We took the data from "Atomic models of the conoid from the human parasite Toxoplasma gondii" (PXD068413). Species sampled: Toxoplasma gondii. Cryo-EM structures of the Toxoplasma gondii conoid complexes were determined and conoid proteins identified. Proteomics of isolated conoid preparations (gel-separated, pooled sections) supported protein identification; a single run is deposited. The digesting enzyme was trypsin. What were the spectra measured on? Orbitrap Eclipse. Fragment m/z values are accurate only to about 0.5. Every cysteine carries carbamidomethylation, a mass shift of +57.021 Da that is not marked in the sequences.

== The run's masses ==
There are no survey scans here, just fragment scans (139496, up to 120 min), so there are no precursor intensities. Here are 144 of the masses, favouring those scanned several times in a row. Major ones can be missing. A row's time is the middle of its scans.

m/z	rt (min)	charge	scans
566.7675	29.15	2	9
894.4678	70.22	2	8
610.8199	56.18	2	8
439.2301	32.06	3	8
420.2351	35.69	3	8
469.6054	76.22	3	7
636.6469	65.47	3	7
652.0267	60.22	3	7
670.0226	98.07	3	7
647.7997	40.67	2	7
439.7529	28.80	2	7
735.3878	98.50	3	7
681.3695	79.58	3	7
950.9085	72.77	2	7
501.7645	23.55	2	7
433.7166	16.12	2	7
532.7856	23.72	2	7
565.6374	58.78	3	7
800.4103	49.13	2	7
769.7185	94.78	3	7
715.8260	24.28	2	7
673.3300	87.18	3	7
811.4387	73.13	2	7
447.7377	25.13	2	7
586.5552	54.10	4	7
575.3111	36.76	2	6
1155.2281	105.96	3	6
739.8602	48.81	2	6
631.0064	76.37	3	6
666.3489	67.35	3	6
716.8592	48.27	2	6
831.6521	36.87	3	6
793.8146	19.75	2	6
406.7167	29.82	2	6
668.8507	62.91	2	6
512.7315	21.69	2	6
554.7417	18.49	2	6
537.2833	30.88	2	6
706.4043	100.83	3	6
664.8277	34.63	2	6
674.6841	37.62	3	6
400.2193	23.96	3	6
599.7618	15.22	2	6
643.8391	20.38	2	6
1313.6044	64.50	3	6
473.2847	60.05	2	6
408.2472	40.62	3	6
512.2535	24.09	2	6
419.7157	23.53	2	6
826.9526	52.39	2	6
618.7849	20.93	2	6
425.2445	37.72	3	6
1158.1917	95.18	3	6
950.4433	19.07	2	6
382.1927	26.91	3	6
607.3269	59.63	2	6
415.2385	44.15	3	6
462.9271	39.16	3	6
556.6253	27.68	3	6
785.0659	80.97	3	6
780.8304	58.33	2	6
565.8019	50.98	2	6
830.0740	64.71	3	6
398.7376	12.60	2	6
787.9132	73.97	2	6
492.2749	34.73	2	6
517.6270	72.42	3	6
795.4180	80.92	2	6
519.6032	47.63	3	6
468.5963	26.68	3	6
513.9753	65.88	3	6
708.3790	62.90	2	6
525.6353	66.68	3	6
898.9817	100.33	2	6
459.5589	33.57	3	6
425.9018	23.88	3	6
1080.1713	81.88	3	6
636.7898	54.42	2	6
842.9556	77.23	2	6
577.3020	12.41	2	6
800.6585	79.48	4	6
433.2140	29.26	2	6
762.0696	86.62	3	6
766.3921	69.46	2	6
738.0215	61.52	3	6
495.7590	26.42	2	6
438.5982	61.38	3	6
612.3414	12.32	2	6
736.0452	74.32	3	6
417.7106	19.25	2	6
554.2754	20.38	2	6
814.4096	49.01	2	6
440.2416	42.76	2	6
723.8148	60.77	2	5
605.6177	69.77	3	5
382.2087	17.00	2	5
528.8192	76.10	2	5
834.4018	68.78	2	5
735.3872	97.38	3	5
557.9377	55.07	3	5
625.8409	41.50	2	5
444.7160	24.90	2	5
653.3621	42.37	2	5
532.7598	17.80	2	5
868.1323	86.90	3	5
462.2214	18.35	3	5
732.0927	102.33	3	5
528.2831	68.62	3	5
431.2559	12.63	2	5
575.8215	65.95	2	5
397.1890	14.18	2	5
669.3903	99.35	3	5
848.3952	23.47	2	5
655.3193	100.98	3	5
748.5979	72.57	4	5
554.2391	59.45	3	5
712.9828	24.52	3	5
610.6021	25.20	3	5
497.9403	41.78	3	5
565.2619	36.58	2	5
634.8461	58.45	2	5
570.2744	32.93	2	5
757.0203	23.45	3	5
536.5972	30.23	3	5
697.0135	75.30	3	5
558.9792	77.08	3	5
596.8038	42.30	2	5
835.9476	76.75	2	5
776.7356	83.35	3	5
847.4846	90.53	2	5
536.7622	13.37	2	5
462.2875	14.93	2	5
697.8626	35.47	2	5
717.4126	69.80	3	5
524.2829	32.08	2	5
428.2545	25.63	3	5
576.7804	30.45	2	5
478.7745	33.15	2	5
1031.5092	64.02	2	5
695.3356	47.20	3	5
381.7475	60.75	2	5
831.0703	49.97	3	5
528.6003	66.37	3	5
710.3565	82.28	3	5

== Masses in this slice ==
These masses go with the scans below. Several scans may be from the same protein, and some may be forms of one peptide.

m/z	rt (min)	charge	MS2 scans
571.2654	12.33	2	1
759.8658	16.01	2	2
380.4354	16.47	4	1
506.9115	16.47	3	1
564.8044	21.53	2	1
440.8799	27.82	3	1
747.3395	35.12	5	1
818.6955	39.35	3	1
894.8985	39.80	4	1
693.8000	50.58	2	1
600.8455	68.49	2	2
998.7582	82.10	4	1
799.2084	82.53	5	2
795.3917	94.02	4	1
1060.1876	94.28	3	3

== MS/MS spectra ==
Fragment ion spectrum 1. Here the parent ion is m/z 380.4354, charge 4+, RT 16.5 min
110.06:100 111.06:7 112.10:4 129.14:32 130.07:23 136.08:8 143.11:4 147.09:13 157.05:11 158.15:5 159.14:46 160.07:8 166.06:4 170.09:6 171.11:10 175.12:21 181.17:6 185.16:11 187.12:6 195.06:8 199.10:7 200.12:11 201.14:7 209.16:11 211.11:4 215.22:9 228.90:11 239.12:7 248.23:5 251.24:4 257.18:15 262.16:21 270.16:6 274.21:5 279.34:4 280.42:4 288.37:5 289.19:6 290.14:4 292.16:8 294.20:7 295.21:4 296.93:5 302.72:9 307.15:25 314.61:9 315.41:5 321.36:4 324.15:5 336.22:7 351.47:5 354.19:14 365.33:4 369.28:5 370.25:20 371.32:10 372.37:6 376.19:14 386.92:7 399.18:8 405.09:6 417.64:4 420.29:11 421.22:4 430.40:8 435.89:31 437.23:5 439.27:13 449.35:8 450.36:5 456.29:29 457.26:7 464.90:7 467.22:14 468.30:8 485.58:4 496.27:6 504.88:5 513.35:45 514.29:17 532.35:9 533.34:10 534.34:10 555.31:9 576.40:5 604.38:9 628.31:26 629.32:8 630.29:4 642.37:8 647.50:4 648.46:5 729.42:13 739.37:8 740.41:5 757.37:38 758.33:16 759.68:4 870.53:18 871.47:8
Match: HTDLHWSSVGHSR
Posterior probability: 99%
Also possible: none
Source protein: EF hand domain-containing protein (TGME49_227800, S8GFP6)
Annotated peaks: 110.06 immonium H; 159.14 immonium W; 456.29 y4; 262.16 y2; 175.12 y1; 376.19 parent-H2O^4; 467.22 b4; 354.19 b3; 729.42 y7; 200.12 y3^2; 604.38 b5; 302.72 b5^2; 532.35 b9^2; 555.31 y5; 399.18 y3; 642.37 y6; 239.12 b2; 457.26 y4 isotope; 211.11 a2; 365.33 y7^2

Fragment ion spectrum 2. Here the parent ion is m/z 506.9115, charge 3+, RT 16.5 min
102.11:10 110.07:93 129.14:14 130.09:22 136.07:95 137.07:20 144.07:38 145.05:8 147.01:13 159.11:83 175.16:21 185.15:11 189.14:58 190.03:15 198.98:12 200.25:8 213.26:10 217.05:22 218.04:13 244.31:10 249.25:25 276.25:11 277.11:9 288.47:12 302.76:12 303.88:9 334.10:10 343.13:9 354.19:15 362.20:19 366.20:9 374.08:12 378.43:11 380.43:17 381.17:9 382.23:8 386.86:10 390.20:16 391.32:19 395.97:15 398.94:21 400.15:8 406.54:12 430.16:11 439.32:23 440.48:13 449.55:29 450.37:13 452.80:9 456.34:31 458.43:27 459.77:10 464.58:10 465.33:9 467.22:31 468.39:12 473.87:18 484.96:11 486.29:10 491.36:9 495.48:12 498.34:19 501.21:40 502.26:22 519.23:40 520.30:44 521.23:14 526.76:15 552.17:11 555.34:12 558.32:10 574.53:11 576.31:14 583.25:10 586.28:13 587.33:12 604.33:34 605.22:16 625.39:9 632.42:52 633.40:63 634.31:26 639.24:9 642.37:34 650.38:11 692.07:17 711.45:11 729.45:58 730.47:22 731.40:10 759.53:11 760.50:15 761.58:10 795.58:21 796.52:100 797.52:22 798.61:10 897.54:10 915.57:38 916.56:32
Same neutral mass as scan 1, at another charge and at about the same time. Shared peaks include scan 1's b4, b5, b5^2, y1, y4, y5, y6 and y7.
Match: HTDLHWSSVGHSR
Posterior probability: 99%
Also possible: none
Source protein: EF hand domain-containing protein (TGME49_227800, S8GFP6)
Annotated peaks: 110.07 immonium H; 159.11 immonium W; 729.45 y7; 501.21 parent-H2O^3; 915.57 y8; 604.33 b5; 642.37 y6; 456.34 y4; 467.22 b4; 458.43 y8^2; 730.47 y7 isotope; 175.16 y1; 605.22 b5 isotope; 395.97 b6^2; 354.19 b3; 555.34 y5; 302.76 b5^2; 468.39 b4 isotope

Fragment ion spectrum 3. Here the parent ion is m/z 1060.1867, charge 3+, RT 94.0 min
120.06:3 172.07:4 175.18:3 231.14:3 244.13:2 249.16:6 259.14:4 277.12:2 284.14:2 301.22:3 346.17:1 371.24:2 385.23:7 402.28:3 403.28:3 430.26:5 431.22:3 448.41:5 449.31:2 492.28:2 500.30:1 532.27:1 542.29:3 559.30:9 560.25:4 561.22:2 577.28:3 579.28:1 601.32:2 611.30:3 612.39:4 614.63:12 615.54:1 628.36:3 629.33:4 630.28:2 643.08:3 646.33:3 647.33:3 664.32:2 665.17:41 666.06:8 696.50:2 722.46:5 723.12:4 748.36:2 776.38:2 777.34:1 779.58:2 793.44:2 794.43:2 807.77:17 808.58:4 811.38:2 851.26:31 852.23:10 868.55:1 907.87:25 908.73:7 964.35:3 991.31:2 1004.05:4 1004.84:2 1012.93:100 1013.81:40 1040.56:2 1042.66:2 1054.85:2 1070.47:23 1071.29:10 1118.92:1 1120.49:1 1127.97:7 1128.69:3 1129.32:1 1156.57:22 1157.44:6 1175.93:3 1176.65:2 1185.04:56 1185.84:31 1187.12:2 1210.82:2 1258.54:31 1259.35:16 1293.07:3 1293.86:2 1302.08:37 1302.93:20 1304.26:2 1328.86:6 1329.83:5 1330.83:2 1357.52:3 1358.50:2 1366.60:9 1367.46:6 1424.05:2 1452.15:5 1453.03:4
Match: EFGNESFGGDDPILSGLDTPSFGARPVAGLR
Posterior probability: 99%
Also possible: none
Source protein: EF hand domain-containing protein (TGME49_227800, S8GFP6)
Annotated peaks: 1012.93 y20^2; 1185.04 y24^2; 665.17 y13^2; 1302.08 y26^2; 1258.54 y25^2; 851.26 y17^2; 907.87 y18^2; 1070.47 y21^2; 1156.57 y23^2; 807.77 y16^2; 614.63 y12^2; 1366.60 y27^2; 559.30 b5-H2O; 249.16 a2; 1328.86 y13; 722.46 y14^2; 430.26 b4-H2O; 1329.83 y13 isotope; 259.14 b2-H2O; 612.39 y6; 964.35 y19^2; 120.06 immonium F; 577.28 b5; 175.18 y1; 647.33 b6-NH3; 646.33 b6-H2O

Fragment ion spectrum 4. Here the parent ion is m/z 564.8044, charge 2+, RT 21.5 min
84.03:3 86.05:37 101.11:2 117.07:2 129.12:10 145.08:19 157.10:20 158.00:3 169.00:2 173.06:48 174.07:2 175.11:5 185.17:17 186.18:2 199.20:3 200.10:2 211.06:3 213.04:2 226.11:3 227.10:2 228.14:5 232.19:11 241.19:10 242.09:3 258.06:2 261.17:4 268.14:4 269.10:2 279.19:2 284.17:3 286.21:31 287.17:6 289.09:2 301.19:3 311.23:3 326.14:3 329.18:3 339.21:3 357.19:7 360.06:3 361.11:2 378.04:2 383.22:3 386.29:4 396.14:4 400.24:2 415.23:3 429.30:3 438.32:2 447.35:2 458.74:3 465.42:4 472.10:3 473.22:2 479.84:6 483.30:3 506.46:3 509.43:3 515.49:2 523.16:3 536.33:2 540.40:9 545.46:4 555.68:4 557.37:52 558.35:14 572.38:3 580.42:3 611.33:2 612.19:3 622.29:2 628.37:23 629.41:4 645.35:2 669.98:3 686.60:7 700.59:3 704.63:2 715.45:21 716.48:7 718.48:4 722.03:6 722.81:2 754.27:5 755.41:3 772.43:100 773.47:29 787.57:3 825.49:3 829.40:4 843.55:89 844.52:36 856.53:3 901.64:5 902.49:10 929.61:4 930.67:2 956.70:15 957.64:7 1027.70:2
Match: TALAGSAPVEGR
Posterior probability: 99%
Also possible: none
Source protein: EF hand domain-containing protein (TGME49_227800, S8GFP6)
Annotated peaks: 772.43 y8; 843.55 y9; 557.37 y5; 173.06 b2; 86.05 immonium L/I; 844.52 y9 isotope; 286.21 b3; 773.47 y8 isotope; 628.37 y6; 715.45 y7; 157.10 y1-H2O; 145.08 a2; 956.70 y10; 558.35 y5 isotope; 232.19 y2; 540.40 y5-NH3; 357.19 b4; 957.64 y10 isotope; 716.48 y7 isotope; 175.11 y1; 268.14 b3-H2O; 629.41 y6 isotope; 386.29 a5; 825.49 y9-H2O; 339.21 b4-H2O; 483.30 b6-H2O; 572.38 b7; 611.33 y6-NH3

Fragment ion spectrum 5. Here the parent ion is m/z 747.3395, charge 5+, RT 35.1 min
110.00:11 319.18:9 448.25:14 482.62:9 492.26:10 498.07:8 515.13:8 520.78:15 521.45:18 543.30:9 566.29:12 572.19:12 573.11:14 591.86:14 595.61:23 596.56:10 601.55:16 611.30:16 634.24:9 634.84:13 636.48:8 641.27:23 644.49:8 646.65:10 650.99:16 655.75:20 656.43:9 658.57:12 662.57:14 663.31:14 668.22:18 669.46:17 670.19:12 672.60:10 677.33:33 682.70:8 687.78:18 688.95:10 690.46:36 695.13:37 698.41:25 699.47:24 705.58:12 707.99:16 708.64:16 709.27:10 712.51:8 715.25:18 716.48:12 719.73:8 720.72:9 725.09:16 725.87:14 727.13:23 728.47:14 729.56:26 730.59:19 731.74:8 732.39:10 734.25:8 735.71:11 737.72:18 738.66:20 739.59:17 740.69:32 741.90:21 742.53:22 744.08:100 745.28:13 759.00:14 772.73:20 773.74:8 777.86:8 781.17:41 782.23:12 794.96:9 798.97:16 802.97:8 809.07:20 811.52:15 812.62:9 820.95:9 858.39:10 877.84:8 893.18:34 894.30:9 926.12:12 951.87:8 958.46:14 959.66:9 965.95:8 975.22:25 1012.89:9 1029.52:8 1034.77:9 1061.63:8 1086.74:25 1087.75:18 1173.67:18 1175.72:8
Match: RGLSEAGAHDERGHSPGSFGSEGGSHSGAFLSYEGSR
Posterior probability: 99%
Also possible: none
Source protein: EF hand domain-containing protein (TGME49_227800, S8GFP6)
Annotated peaks: 744.08 parent-H2O^5; 781.17 b15^2; 893.18 y18^2; 698.41 y6; 975.22 b19^2 or b30^3; 1086.74 y10; 742.53 b8; 1087.75 y10 isotope; 1173.67 y11; 737.72 b14^2; 611.30 y5; 811.52 y7; 958.46 y8; 448.25 y4; 110.00 immonium H; 543.30 b5; 812.62 y7 isotope; 319.18 y3; 498.07 b10^2; 1029.52 y9; 965.95 b19-H2O^2

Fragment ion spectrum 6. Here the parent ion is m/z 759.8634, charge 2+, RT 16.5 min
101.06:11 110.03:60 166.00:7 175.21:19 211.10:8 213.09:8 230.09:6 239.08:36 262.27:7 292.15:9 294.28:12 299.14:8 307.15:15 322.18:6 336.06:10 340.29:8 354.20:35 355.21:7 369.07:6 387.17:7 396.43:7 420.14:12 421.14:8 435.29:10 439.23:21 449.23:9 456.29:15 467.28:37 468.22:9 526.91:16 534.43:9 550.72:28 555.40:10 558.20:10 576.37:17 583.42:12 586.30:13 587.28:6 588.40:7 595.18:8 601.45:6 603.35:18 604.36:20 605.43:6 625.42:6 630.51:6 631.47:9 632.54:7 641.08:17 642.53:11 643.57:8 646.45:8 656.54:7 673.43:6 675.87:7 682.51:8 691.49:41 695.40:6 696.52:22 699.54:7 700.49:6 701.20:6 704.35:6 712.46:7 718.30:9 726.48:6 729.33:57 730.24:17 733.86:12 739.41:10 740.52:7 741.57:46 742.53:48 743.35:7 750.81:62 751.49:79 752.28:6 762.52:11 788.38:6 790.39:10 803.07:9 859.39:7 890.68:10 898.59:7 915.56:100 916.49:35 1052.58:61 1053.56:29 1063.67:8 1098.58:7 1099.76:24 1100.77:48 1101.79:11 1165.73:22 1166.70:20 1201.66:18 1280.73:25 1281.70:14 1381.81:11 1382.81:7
Same neutral mass as scan 1, at another charge and at about the same time. Shared peaks include scan 1's b4, b5, y1, y2, y4, y5, y6 and y7.
Match: HTDLHWSSVGHSR
Posterior probability: 99%
Also possible: none
Source protein: EF hand domain-containing protein (TGME49_227800, S8GFP6)
Annotated peaks: 915.56 y8; 750.81 parent-H2O^2; 1052.58 y9; 729.33 y7; 691.49 y12^2; 467.28 b4; 239.08 b2; 354.20 b3; 916.49 y8 isotope; 1053.56 y9 isotope; 1280.73 y11; 1165.73 y10; 1166.70 y10 isotope; 604.36 b5; 175.21 y1; 576.37 a5; 641.08 y11^2; 730.24 y7 isotope; 526.91 y9^2; 456.29 y4; 1281.70 y11 isotope; 586.30 b5-H2O; 583.42 y10^2; 1381.81 y12; 642.53 y6; 555.40 y5; 790.39 b6; 468.22 b4 isotope; 449.23 b4-H2O; 1063.67 b9; 211.10 a2; 1382.81 y12 isotope; 898.59 y8-NH3; 355.21 b3 isotope; 712.46 y7-NH3; 262.27 y2; 859.39 b7-H2O; 605.43 b5 isotope; 625.42 y6-NH3

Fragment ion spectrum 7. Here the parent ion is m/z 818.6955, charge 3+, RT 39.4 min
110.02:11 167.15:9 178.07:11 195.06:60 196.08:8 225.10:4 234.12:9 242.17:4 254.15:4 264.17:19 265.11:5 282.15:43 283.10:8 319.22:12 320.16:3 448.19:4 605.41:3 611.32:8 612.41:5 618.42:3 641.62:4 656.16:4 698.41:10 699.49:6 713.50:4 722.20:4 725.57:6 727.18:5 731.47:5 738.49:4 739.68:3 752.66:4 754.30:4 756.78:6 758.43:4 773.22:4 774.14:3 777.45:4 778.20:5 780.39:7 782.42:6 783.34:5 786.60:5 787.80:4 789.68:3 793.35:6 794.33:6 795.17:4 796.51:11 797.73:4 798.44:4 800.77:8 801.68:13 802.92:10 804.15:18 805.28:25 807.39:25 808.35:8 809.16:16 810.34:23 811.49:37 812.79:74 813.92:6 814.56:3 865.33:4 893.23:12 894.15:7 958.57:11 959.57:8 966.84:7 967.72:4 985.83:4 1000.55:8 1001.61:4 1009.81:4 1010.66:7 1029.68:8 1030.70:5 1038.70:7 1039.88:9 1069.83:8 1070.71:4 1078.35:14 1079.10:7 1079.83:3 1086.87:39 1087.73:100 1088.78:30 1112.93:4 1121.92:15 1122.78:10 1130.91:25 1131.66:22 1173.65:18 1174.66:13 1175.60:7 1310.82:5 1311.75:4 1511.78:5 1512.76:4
Relative to scan 5, this peptide measures about 1278.60 Da lighter. The peaks in common include scan 5's y3, y5, y6, y7, y8, y11 and y18^2.
Match: GHSPGSFGSEGGSHSGAFLSYEGSR
Posterior probability: 99%
Also possible: none
Source protein: EF hand domain-containing protein (TGME49_227800, S8GFP6)
Annotated peaks: 812.79 parent-H2O^3; 195.06 b2; 282.15 b3; 1086.87 y22^2; 811.49 y7; 1130.91 y23^2; 264.17 b3-H2O; 1173.65 y11; 1174.66 y11 isotope; 893.23 y18^2; 319.22 y3; 110.02 immonium H; 958.57 y8; 796.51 b9-H2O; 698.41 y6; 167.15 a2; 959.57 y8 isotope; 611.32 y5; 1000.55 b11; 1038.70 y21^2; 1310.82 y12; 1511.78 y15; 713.50 b16^2; 1001.61 b11 isotope; 254.15 a3; 1311.75 y12 isotope; 1512.76 y15 isotope; 814.56 b9

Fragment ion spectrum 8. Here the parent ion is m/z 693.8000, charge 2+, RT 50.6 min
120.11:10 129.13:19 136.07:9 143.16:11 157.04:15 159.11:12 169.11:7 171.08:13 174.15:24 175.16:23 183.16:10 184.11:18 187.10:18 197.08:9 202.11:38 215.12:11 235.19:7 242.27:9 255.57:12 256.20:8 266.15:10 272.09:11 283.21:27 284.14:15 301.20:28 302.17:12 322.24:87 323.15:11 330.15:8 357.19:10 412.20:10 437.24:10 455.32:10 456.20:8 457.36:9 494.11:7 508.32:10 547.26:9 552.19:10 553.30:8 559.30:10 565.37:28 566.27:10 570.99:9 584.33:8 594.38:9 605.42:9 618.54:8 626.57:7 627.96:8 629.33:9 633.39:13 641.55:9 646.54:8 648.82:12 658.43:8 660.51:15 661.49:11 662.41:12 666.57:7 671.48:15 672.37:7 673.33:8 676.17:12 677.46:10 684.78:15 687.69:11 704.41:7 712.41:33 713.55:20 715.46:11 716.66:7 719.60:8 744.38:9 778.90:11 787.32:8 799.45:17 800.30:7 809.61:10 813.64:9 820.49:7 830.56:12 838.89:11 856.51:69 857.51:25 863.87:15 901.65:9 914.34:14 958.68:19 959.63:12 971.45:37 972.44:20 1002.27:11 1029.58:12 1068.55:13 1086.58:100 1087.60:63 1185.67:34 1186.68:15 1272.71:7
Match: NSVDDGSFGADFR
Posterior probability: 99%
Also possible: none
Source protein: EF hand domain-containing protein (TGME49_227800, S8GFP6)
Annotated peaks: 1086.58 y10; 322.24 y2; 856.51 y8; 1087.60 y10 isotope; 202.11 b2; 971.45 y9; 1185.67 y11; 712.41 y6; 565.37 y5; 301.20 b3; 283.21 b3-H2O; 857.51 y8 isotope; 174.15 a2; 175.16 y1; 713.55 y6 isotope; 972.44 y9 isotope; 184.11 b2-H2O; 799.45 y7; 684.78 parent-H2O^2; 1186.68 y11 isotope; 437.24 y3; 508.32 y4; 120.11 immonium F; 566.27 y5 isotope; 627.96 y12-H2O^2; 658.43 b7-NH3; 800.30 y7 isotope; 1272.71 y12

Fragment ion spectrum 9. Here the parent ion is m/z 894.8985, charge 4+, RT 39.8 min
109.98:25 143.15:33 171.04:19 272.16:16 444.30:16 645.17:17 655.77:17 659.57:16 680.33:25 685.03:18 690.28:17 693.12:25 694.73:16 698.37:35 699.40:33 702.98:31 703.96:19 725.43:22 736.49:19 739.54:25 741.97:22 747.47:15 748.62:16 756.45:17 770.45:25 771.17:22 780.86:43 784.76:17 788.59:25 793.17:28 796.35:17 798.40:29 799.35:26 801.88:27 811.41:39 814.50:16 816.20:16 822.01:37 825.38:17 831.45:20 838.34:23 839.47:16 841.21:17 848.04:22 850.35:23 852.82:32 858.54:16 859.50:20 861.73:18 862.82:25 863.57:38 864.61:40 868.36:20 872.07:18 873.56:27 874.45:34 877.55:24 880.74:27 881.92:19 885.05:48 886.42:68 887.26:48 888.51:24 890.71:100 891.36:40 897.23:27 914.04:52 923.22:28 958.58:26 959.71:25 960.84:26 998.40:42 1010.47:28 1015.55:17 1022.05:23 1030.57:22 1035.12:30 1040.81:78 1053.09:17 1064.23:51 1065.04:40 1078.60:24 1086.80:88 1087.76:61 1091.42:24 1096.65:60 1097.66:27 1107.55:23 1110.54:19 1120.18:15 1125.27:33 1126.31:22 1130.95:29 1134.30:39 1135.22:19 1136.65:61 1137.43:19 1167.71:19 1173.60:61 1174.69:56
Compared with scan 5, the neutral mass is about 156.10 Da lighter. The peaks in common include scan 5's y6, y7, y8 and y11. Moved by the same mass, divided by the ion's charge: that scan's b14^2 to 659.57 (b13^2 here), b15^2 to 702.98 (b14^2 here).
Match: GLSEAGAHDERGHSPGSFGSEGGSHSGAFLSYEGSR
Posterior probability: 99%
Also possible: none
Source protein: EF hand domain-containing protein (TGME49_227800, S8GFP6)
Annotated peaks: 890.71 parent-H2O^4; 1086.80 y10 or y22^2; 1040.81 y31^3; 1173.60 y11; 1174.69 y11 isotope; 914.04 y27^3; 1064.23 y32^3; 864.61 y17^2; 1134.30 b24^2; 811.41 y7; 698.37 y6; 143.15 a2; 702.98 b14^2; 897.23 b18^2; 958.58 y8; 109.98 immonium H; 680.33 y6-H2O; 838.34 b9; 171.04 b2; 756.45 y15^2 or b24^3; 659.57 b13^2; 839.47 b9 isotope

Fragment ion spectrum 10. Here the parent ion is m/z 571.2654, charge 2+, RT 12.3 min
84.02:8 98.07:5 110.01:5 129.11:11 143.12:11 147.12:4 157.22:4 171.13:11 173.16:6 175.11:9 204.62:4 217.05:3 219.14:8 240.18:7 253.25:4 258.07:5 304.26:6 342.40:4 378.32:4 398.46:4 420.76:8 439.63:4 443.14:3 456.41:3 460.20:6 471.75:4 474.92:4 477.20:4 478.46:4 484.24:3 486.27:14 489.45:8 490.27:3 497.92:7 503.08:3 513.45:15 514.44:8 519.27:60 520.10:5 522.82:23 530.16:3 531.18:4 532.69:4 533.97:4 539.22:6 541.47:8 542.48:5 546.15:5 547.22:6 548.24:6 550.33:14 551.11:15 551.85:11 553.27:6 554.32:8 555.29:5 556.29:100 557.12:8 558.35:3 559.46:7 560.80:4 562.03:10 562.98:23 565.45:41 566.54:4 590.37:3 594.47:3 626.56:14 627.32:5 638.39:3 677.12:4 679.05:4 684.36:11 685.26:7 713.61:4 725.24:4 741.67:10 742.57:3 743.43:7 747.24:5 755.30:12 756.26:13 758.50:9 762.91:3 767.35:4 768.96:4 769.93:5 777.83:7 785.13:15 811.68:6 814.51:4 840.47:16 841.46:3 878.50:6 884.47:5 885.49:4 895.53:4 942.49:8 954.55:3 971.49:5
Match: GLSEAGAHDER
Posterior probability: 99%
Also possible: none
Source protein: EF hand domain-containing protein (TGME49_227800, S8GFP6)
Annotated peaks: 556.29 y4; 486.27 y9^2; 755.30 y7; 171.13 b2; 684.36 y6; 143.12 a2; 175.11 y1; 557.12 y4 isotope; 240.18 b3-H2O; 304.26 y2; 539.22 y4-NH3; 884.47 y8; 258.07 b3; 971.49 y9; 110.01 immonium H; 885.49 y8 isotope

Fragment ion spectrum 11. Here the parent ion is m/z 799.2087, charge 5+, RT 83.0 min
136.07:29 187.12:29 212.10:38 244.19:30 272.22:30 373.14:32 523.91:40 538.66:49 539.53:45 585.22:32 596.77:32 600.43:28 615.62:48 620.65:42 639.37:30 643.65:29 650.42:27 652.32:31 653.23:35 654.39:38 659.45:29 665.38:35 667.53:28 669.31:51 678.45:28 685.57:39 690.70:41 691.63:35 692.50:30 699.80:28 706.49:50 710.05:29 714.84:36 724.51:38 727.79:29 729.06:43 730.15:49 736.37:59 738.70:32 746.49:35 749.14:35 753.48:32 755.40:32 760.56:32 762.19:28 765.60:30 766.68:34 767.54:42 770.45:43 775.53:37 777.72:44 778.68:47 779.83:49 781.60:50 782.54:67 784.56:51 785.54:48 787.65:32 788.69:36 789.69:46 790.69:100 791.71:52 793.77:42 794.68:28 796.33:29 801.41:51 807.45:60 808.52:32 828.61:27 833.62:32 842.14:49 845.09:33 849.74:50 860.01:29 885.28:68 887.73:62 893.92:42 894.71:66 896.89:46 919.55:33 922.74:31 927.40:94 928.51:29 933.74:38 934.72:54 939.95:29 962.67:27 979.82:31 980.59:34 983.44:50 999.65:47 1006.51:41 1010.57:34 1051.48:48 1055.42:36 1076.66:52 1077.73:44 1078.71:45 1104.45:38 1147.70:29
Match: LPHVAPFSAAHAVASDGSAPNAAGLDAYGEAPFYGVLKPR
Posterior probability: 99%
Also possible: none
Source protein: EF hand domain-containing protein (TGME49_227800, S8GFP6)
Annotated peaks: 1076.66 y9; 615.62 b6; 999.65 b21^2; 1077.73 y9 isotope; 1055.42 y20^2; 979.82 y8; 272.22 y2; 136.07 immonium Y; 1147.70 y10; 667.53 y12^2; 600.43 b12^2; 962.67 y8-NH3 or y18^2

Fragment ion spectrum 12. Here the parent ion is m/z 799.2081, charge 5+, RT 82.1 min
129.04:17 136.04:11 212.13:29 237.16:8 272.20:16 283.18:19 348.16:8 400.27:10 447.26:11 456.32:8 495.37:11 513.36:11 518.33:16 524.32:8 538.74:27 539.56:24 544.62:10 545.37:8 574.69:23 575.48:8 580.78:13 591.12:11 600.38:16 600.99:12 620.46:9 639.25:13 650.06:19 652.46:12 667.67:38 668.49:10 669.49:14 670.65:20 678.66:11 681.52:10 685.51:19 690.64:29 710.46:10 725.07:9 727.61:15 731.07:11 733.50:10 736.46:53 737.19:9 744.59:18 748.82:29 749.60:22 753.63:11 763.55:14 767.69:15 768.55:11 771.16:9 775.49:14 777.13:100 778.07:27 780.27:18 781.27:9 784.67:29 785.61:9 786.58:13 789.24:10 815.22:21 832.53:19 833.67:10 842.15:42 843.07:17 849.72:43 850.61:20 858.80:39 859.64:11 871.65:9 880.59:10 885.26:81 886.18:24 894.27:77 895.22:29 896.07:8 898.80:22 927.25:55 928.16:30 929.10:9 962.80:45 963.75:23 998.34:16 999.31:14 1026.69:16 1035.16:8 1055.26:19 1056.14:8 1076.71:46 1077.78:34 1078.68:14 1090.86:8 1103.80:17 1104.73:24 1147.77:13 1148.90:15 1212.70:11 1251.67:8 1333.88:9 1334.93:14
The same precursor as scan 11. Recurring here: that scan's b12^2, y2, y9, y10, y12^2 and y20^2.
Match: LPHVAPFSAAHAVASDGSAPNAAGLDAYGEAPFYGVLKPR
Posterior probability: 99%
Also possible: none
Source protein: EF hand domain-containing protein (TGME49_227800, S8GFP6)
Annotated peaks: 894.27 b19^2; 927.25 y17^2; 736.46 y21^3; 1076.71 y9; 962.80 y18^2; 842.15 y15^2; 858.80 b18^2; 667.67 y12^2; 1077.78 y9 isotope; 784.67 y14^2; 650.06 b13^2; 685.51 b14^2; 1055.26 y20^2; 832.53 y7; 1103.80 y21^2; 272.20 y2; 600.38 b12^2; 518.33 b5; 669.49 y6; 786.58 b16^2; 1147.77 y10; 652.46 y6-NH3; 447.26 b4; 513.36 y4; 136.04 immonium Y; 495.37 y4-H2O; 400.27 y3; 833.67 y7 isotope; 1333.88 y12; 1035.16 b22^2; 348.16 b3

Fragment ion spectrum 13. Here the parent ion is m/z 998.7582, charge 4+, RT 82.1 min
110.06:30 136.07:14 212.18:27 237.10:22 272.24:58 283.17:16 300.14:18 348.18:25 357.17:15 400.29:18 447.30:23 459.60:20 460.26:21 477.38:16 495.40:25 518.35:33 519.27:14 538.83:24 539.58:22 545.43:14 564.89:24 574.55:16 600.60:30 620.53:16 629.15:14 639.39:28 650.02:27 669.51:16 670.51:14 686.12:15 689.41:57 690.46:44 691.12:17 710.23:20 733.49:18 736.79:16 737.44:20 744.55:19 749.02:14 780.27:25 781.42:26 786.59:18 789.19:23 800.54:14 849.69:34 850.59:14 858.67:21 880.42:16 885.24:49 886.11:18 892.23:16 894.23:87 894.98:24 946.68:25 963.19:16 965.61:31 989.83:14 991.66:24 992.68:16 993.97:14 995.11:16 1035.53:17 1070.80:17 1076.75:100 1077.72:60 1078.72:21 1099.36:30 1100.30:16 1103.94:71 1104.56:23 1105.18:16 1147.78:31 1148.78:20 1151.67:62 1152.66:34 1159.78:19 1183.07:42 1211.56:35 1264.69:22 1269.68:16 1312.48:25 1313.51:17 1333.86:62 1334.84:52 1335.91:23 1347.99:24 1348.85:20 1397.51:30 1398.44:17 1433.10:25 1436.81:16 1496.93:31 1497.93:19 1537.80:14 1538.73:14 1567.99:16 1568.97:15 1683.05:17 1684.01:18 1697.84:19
Same neutral mass as scan 12, in a different charge state and at about the same time. Recurring here: scan 12's b19^2, y2, y3, y6, y9, y10, y12 and y21^2.
Match: LPHVAPFSAAHAVASDGSAPNAAGLDAYGEAPFYGVLKPR
Posterior probability: 99%
Also possible: none
Source protein: EF hand domain-containing protein (TGME49_227800, S8GFP6)
Annotated peaks: 1076.75 y9; 894.23 b19^2; 1103.94 y21^2; 1333.86 y12; 1077.72 y9 isotope; 272.24 y2; 1334.84 y12 isotope; 1183.07 y23^2 or y36^3; 1211.56 y24^2; 849.69 b8; 518.35 b5; 1147.78 y10; 1496.93 y13; 110.06 immonium H; 1099.36 b24^2; 1397.51 y28^2; 600.60 b12^2; 650.02 b13^2; 495.40 y4-H2O; 1433.10 y29^2; 348.18 b3; 1312.48 y26^2; 564.89 b11^2; 991.66 b10; 1347.99 y27^2; 789.19 y23^3; 447.30 b4; 858.67 b18^2; 1148.78 y10 isotope; 1497.93 y13 isotope; 744.55 b7-H2O; 400.29 y3; 786.59 b16^2; 1684.01 y15 isotope; 1683.05 y15; 1070.80 b23^2; 1567.99 y14; 992.68 b10 isotope; 574.55 y10^2; 669.51 y6; 1568.97 y14 isotope; 136.07 immonium Y; 749.02 y13^2; 850.59 b8 isotope; 519.27 b5 isotope

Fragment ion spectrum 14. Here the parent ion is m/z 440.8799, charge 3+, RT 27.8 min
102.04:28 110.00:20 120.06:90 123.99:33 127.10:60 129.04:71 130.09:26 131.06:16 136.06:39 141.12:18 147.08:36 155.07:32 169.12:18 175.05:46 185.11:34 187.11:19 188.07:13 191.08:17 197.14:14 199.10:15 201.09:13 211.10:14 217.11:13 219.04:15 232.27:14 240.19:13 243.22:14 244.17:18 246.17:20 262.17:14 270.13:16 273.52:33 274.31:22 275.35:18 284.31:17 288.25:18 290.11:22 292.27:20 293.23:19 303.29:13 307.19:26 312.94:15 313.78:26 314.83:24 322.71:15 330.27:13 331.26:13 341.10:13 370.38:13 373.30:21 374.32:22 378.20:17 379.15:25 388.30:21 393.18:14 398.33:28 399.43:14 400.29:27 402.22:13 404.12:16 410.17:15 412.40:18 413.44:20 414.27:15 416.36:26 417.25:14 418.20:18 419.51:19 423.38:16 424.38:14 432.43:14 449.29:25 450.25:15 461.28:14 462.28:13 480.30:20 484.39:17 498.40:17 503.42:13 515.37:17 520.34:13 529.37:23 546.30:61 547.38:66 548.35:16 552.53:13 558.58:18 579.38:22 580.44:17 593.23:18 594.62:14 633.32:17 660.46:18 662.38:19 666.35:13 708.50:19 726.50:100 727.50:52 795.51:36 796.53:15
Match: GM[Oxidation]SSFSEYKLR
Posterior probability: 99%
Also possible: none
Source protein: EF hand domain-containing protein (TGME49_227800, S8GFP6)
Annotated peaks: 120.06 immonium F; 175.05 y1; 136.06 immonium Y; 795.51 y6; 398.33 y6^2 or y3-H2O; 307.19 b6^2; 416.36 y3; 379.15 b4; 579.38 y4; 292.27 b3; 708.50 y5; 288.25 y2; 515.37 y8^2; 796.53 y6 isotope

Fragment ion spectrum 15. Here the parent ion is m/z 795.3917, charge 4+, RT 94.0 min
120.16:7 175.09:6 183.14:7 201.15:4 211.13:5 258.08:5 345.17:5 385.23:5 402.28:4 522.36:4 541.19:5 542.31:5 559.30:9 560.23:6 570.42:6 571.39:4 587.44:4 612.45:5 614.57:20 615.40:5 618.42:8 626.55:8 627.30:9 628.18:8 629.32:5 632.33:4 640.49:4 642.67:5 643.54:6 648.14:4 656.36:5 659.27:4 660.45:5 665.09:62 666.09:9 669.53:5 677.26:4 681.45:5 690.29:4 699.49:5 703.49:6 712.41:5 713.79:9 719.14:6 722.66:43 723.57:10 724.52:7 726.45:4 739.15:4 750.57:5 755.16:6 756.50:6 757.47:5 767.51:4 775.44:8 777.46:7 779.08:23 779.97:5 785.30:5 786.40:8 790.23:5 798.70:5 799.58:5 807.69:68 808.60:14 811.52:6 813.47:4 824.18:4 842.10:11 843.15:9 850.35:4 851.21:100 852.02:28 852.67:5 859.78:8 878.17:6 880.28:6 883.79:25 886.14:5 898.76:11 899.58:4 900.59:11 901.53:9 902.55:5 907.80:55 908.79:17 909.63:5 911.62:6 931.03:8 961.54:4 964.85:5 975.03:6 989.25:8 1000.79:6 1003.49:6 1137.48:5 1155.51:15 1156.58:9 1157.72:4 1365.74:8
Same neutral mass as scan 3, at another charge and at about the same time. Shared peaks include scan 3's y1, y6, y12^2, y13^2, y14^2, y16^2, y17^2 and y18^2.
Match: EFGNESFGGDDPILSGLDTPSFGARPVAGLR
Posterior probability: 99%
Also possible: none
Source protein: EF hand domain-containing protein (TGME49_227800, S8GFP6)
Annotated peaks: 851.21 y17^2; 807.69 y16^2; 665.09 y13^2; 907.80 y18^2; 722.66 y14^2; 779.08 y15^2; 614.57 y12^2; 1155.51 b11; 842.10 y17-H2O^2; 898.76 y18-H2O^2; 559.30 b5-H2O; 1156.58 b11 isotope; 713.79 y21^3; 120.16 immonium F; 175.09 y1; 612.45 y6; 345.17 y3; 1137.48 b11-H2O; 850.35 b8-H2O

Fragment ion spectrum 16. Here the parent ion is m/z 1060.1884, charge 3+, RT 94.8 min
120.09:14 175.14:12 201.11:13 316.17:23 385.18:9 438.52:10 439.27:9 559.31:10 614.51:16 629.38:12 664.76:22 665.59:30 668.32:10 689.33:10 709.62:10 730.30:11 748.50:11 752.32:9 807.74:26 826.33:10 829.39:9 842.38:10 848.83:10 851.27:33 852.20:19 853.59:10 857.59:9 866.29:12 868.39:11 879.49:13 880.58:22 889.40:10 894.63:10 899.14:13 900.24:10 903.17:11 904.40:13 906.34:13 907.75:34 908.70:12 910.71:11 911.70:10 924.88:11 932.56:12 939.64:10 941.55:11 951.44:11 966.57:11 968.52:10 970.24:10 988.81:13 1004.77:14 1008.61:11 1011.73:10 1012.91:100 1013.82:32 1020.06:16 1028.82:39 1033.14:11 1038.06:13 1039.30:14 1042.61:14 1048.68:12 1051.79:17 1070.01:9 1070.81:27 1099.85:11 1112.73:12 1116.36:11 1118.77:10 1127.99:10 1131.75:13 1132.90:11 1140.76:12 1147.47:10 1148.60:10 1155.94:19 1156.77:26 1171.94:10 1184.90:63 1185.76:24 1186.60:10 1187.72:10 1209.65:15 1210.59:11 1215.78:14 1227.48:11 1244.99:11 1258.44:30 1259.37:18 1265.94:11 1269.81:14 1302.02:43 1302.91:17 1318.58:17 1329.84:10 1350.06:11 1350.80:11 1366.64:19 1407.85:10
The same precursor as scan 3. The peaks in common include that scan's y16^2, y17^2, y18^2, y20^2, y21^2, y24^2, y25^2 and y26^2.
Match: EFGNESFGGDDPILSGLDTPSFGARPVAGLR
Posterior probability: 99%
Also possible: none
Source protein: EF hand domain-containing protein (TGME49_227800, S8GFP6)
Annotated peaks: 1012.91 y20^2; 1184.90 y24^2; 1302.02 y26^2; 907.75 y18^2; 851.27 y17^2; 1258.44 y25^2; 807.74 y16^2; 316.17 b3-H2O; 614.51 y12^2; 1209.65 y12-H2O; 120.09 immonium F; 879.49 y9-NH3; 175.14 y1; 868.39 b8 or b17^2; 1210.59 y12-H2O isotope; 1127.99 y22^2; 559.31 b5-H2O; 1070.01 y21^2

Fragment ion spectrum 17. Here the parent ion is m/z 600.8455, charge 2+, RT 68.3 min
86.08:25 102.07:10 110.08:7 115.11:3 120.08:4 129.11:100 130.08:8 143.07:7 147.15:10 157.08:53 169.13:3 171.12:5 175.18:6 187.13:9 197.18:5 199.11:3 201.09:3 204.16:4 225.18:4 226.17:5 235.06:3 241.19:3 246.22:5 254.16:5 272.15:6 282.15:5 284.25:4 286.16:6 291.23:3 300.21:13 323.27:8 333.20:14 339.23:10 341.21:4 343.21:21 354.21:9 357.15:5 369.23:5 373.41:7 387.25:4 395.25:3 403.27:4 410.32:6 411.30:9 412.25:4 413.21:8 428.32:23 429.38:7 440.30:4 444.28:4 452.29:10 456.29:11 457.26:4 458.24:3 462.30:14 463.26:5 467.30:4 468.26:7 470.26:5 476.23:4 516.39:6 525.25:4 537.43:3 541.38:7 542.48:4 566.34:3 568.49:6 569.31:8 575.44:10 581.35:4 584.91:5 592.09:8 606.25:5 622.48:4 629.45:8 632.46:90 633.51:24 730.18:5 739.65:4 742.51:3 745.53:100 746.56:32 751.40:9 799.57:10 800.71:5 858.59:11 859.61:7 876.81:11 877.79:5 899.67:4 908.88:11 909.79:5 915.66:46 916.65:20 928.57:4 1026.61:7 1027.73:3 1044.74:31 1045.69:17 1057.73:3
Match: GVEGILGIESVK
Posterior probability: 99%
Also possible: none
Source protein: EF hand domain-containing protein (TGME49_227800, S8GFP6)
Annotated peaks: 745.53 y7; 129.11 a2; 632.46 y6; 157.08 b2; 915.66 y9; 746.56 y7 isotope; 1044.74 y10; 86.08 immonium L/I; 633.51 y6 isotope; 428.32 a5; 343.21 b4; 916.65 y9 isotope; 1045.69 y10 isotope; 462.30 y4; 333.20 y3; 456.29 b5; 858.59 y8; 147.15 y1; 575.44 y5; 592.09 parent-H2O^2; 569.31 b6; 541.38 a6; 859.61 y8 isotope; 286.16 b3; 246.22 y2; 463.26 y4 isotope; 457.26 b5 isotope; 444.28 y4-H2O

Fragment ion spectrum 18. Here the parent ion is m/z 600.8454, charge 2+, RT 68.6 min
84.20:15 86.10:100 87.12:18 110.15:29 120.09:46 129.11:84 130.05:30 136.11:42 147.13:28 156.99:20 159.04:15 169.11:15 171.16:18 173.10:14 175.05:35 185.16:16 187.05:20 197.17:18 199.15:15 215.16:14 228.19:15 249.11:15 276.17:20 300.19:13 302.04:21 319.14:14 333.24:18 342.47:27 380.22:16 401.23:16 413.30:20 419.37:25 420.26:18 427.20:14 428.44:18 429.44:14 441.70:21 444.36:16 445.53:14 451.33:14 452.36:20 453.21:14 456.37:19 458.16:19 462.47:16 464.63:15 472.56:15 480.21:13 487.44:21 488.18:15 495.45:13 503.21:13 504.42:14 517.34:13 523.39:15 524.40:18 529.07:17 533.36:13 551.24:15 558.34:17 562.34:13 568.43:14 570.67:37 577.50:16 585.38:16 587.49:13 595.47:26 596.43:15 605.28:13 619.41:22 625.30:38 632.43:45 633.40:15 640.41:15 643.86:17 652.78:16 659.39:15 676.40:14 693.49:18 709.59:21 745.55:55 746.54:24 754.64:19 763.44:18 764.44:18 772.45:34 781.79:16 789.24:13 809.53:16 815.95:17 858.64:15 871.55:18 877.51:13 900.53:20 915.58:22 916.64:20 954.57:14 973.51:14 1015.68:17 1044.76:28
The same precursor as scan 17 and at about the same time. The peaks in common include that scan's y1, y3, y4, y6, y7, y8, y9 and y10.
Match: GVEGILGIESVK
Posterior probability: 99%
Also possible: none
Source protein: EF hand domain-containing protein (TGME49_227800, S8GFP6)
Annotated peaks: 86.10 immonium L/I; 129.11 a2; 745.55 y7; 632.43 y6; 147.13 y1; 1044.76 y10; 746.54 y7 isotope; 915.58 y9; 456.37 b5; 333.24 y3; 558.34 y5-NH3; 462.47 y4; 633.40 y6 isotope; 228.19 y2-H2O; 858.64 y8

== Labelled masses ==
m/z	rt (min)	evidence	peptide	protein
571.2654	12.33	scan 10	GLSEAGAHDER	EF hand domain-containing protein (S8GFP6)
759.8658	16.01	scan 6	HTDLHWSSVGHSR	EF hand domain-containing protein (S8GFP6)
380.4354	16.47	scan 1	HTDLHWSSVGHSR	EF hand domain-containing protein (S8GFP6)
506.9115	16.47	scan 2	HTDLHWSSVGHSR	EF hand domain-containing protein (S8GFP6)
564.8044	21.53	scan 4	TALAGSAPVEGR	EF hand domain-containing protein (S8GFP6)
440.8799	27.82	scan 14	GM[Oxidation]SSFSEYKLR	EF hand domain-containing protein (S8GFP6)
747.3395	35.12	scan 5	RGLSEAGAHDERGHSPGSFGSEGGSHSGAFLSYEGSR	EF hand domain-containing protein (S8GFP6)
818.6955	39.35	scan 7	GHSPGSFGSEGGSHSGAFLSYEGSR	EF hand domain-containing protein (S8GFP6)
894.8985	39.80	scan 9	GLSEAGAHDERGHSPGSFGSEGGSHSGAFLSYEGSR	EF hand domain-containing protein (S8GFP6)
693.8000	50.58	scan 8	NSVDDGSFGADFR	EF hand domain-containing protein (S8GFP6)
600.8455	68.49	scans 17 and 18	GVEGILGIESVK	EF hand domain-containing protein (S8GFP6)
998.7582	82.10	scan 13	LPHVAPFSAAHAVASDGSAPNAAGLDAYGEAPFYGVLKPR	EF hand domain-containing protein (S8GFP6)
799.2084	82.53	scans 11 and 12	LPHVAPFSAAHAVASDGSAPNAAGLDAYGEAPFYGVLKPR	EF hand domain-containing protein (S8GFP6)
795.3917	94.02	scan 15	EFGNESFGGDDPILSGLDTPSFGARPVAGLR	EF hand domain-containing protein (S8GFP6)
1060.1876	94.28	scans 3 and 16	EFGNESFGGDDPILSGLDTPSFGARPVAGLR	EF hand domain-containing protein (S8GFP6)

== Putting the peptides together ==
- Scans 1, 2, 3, 4, 5, 6, 7, 8, 9, 10, 11, 12, 13, 14, 15, 16, 17 and 18: 11 peptides of EF hand domain-containing protein (TGME49_227800, S8GFP6). These scans cover residues 903-914, 989-999, 1007-1046, 1067-1078, 1098-1110, 1118-1154, 1212-1224 and 1243-1273 of its 1280 residues.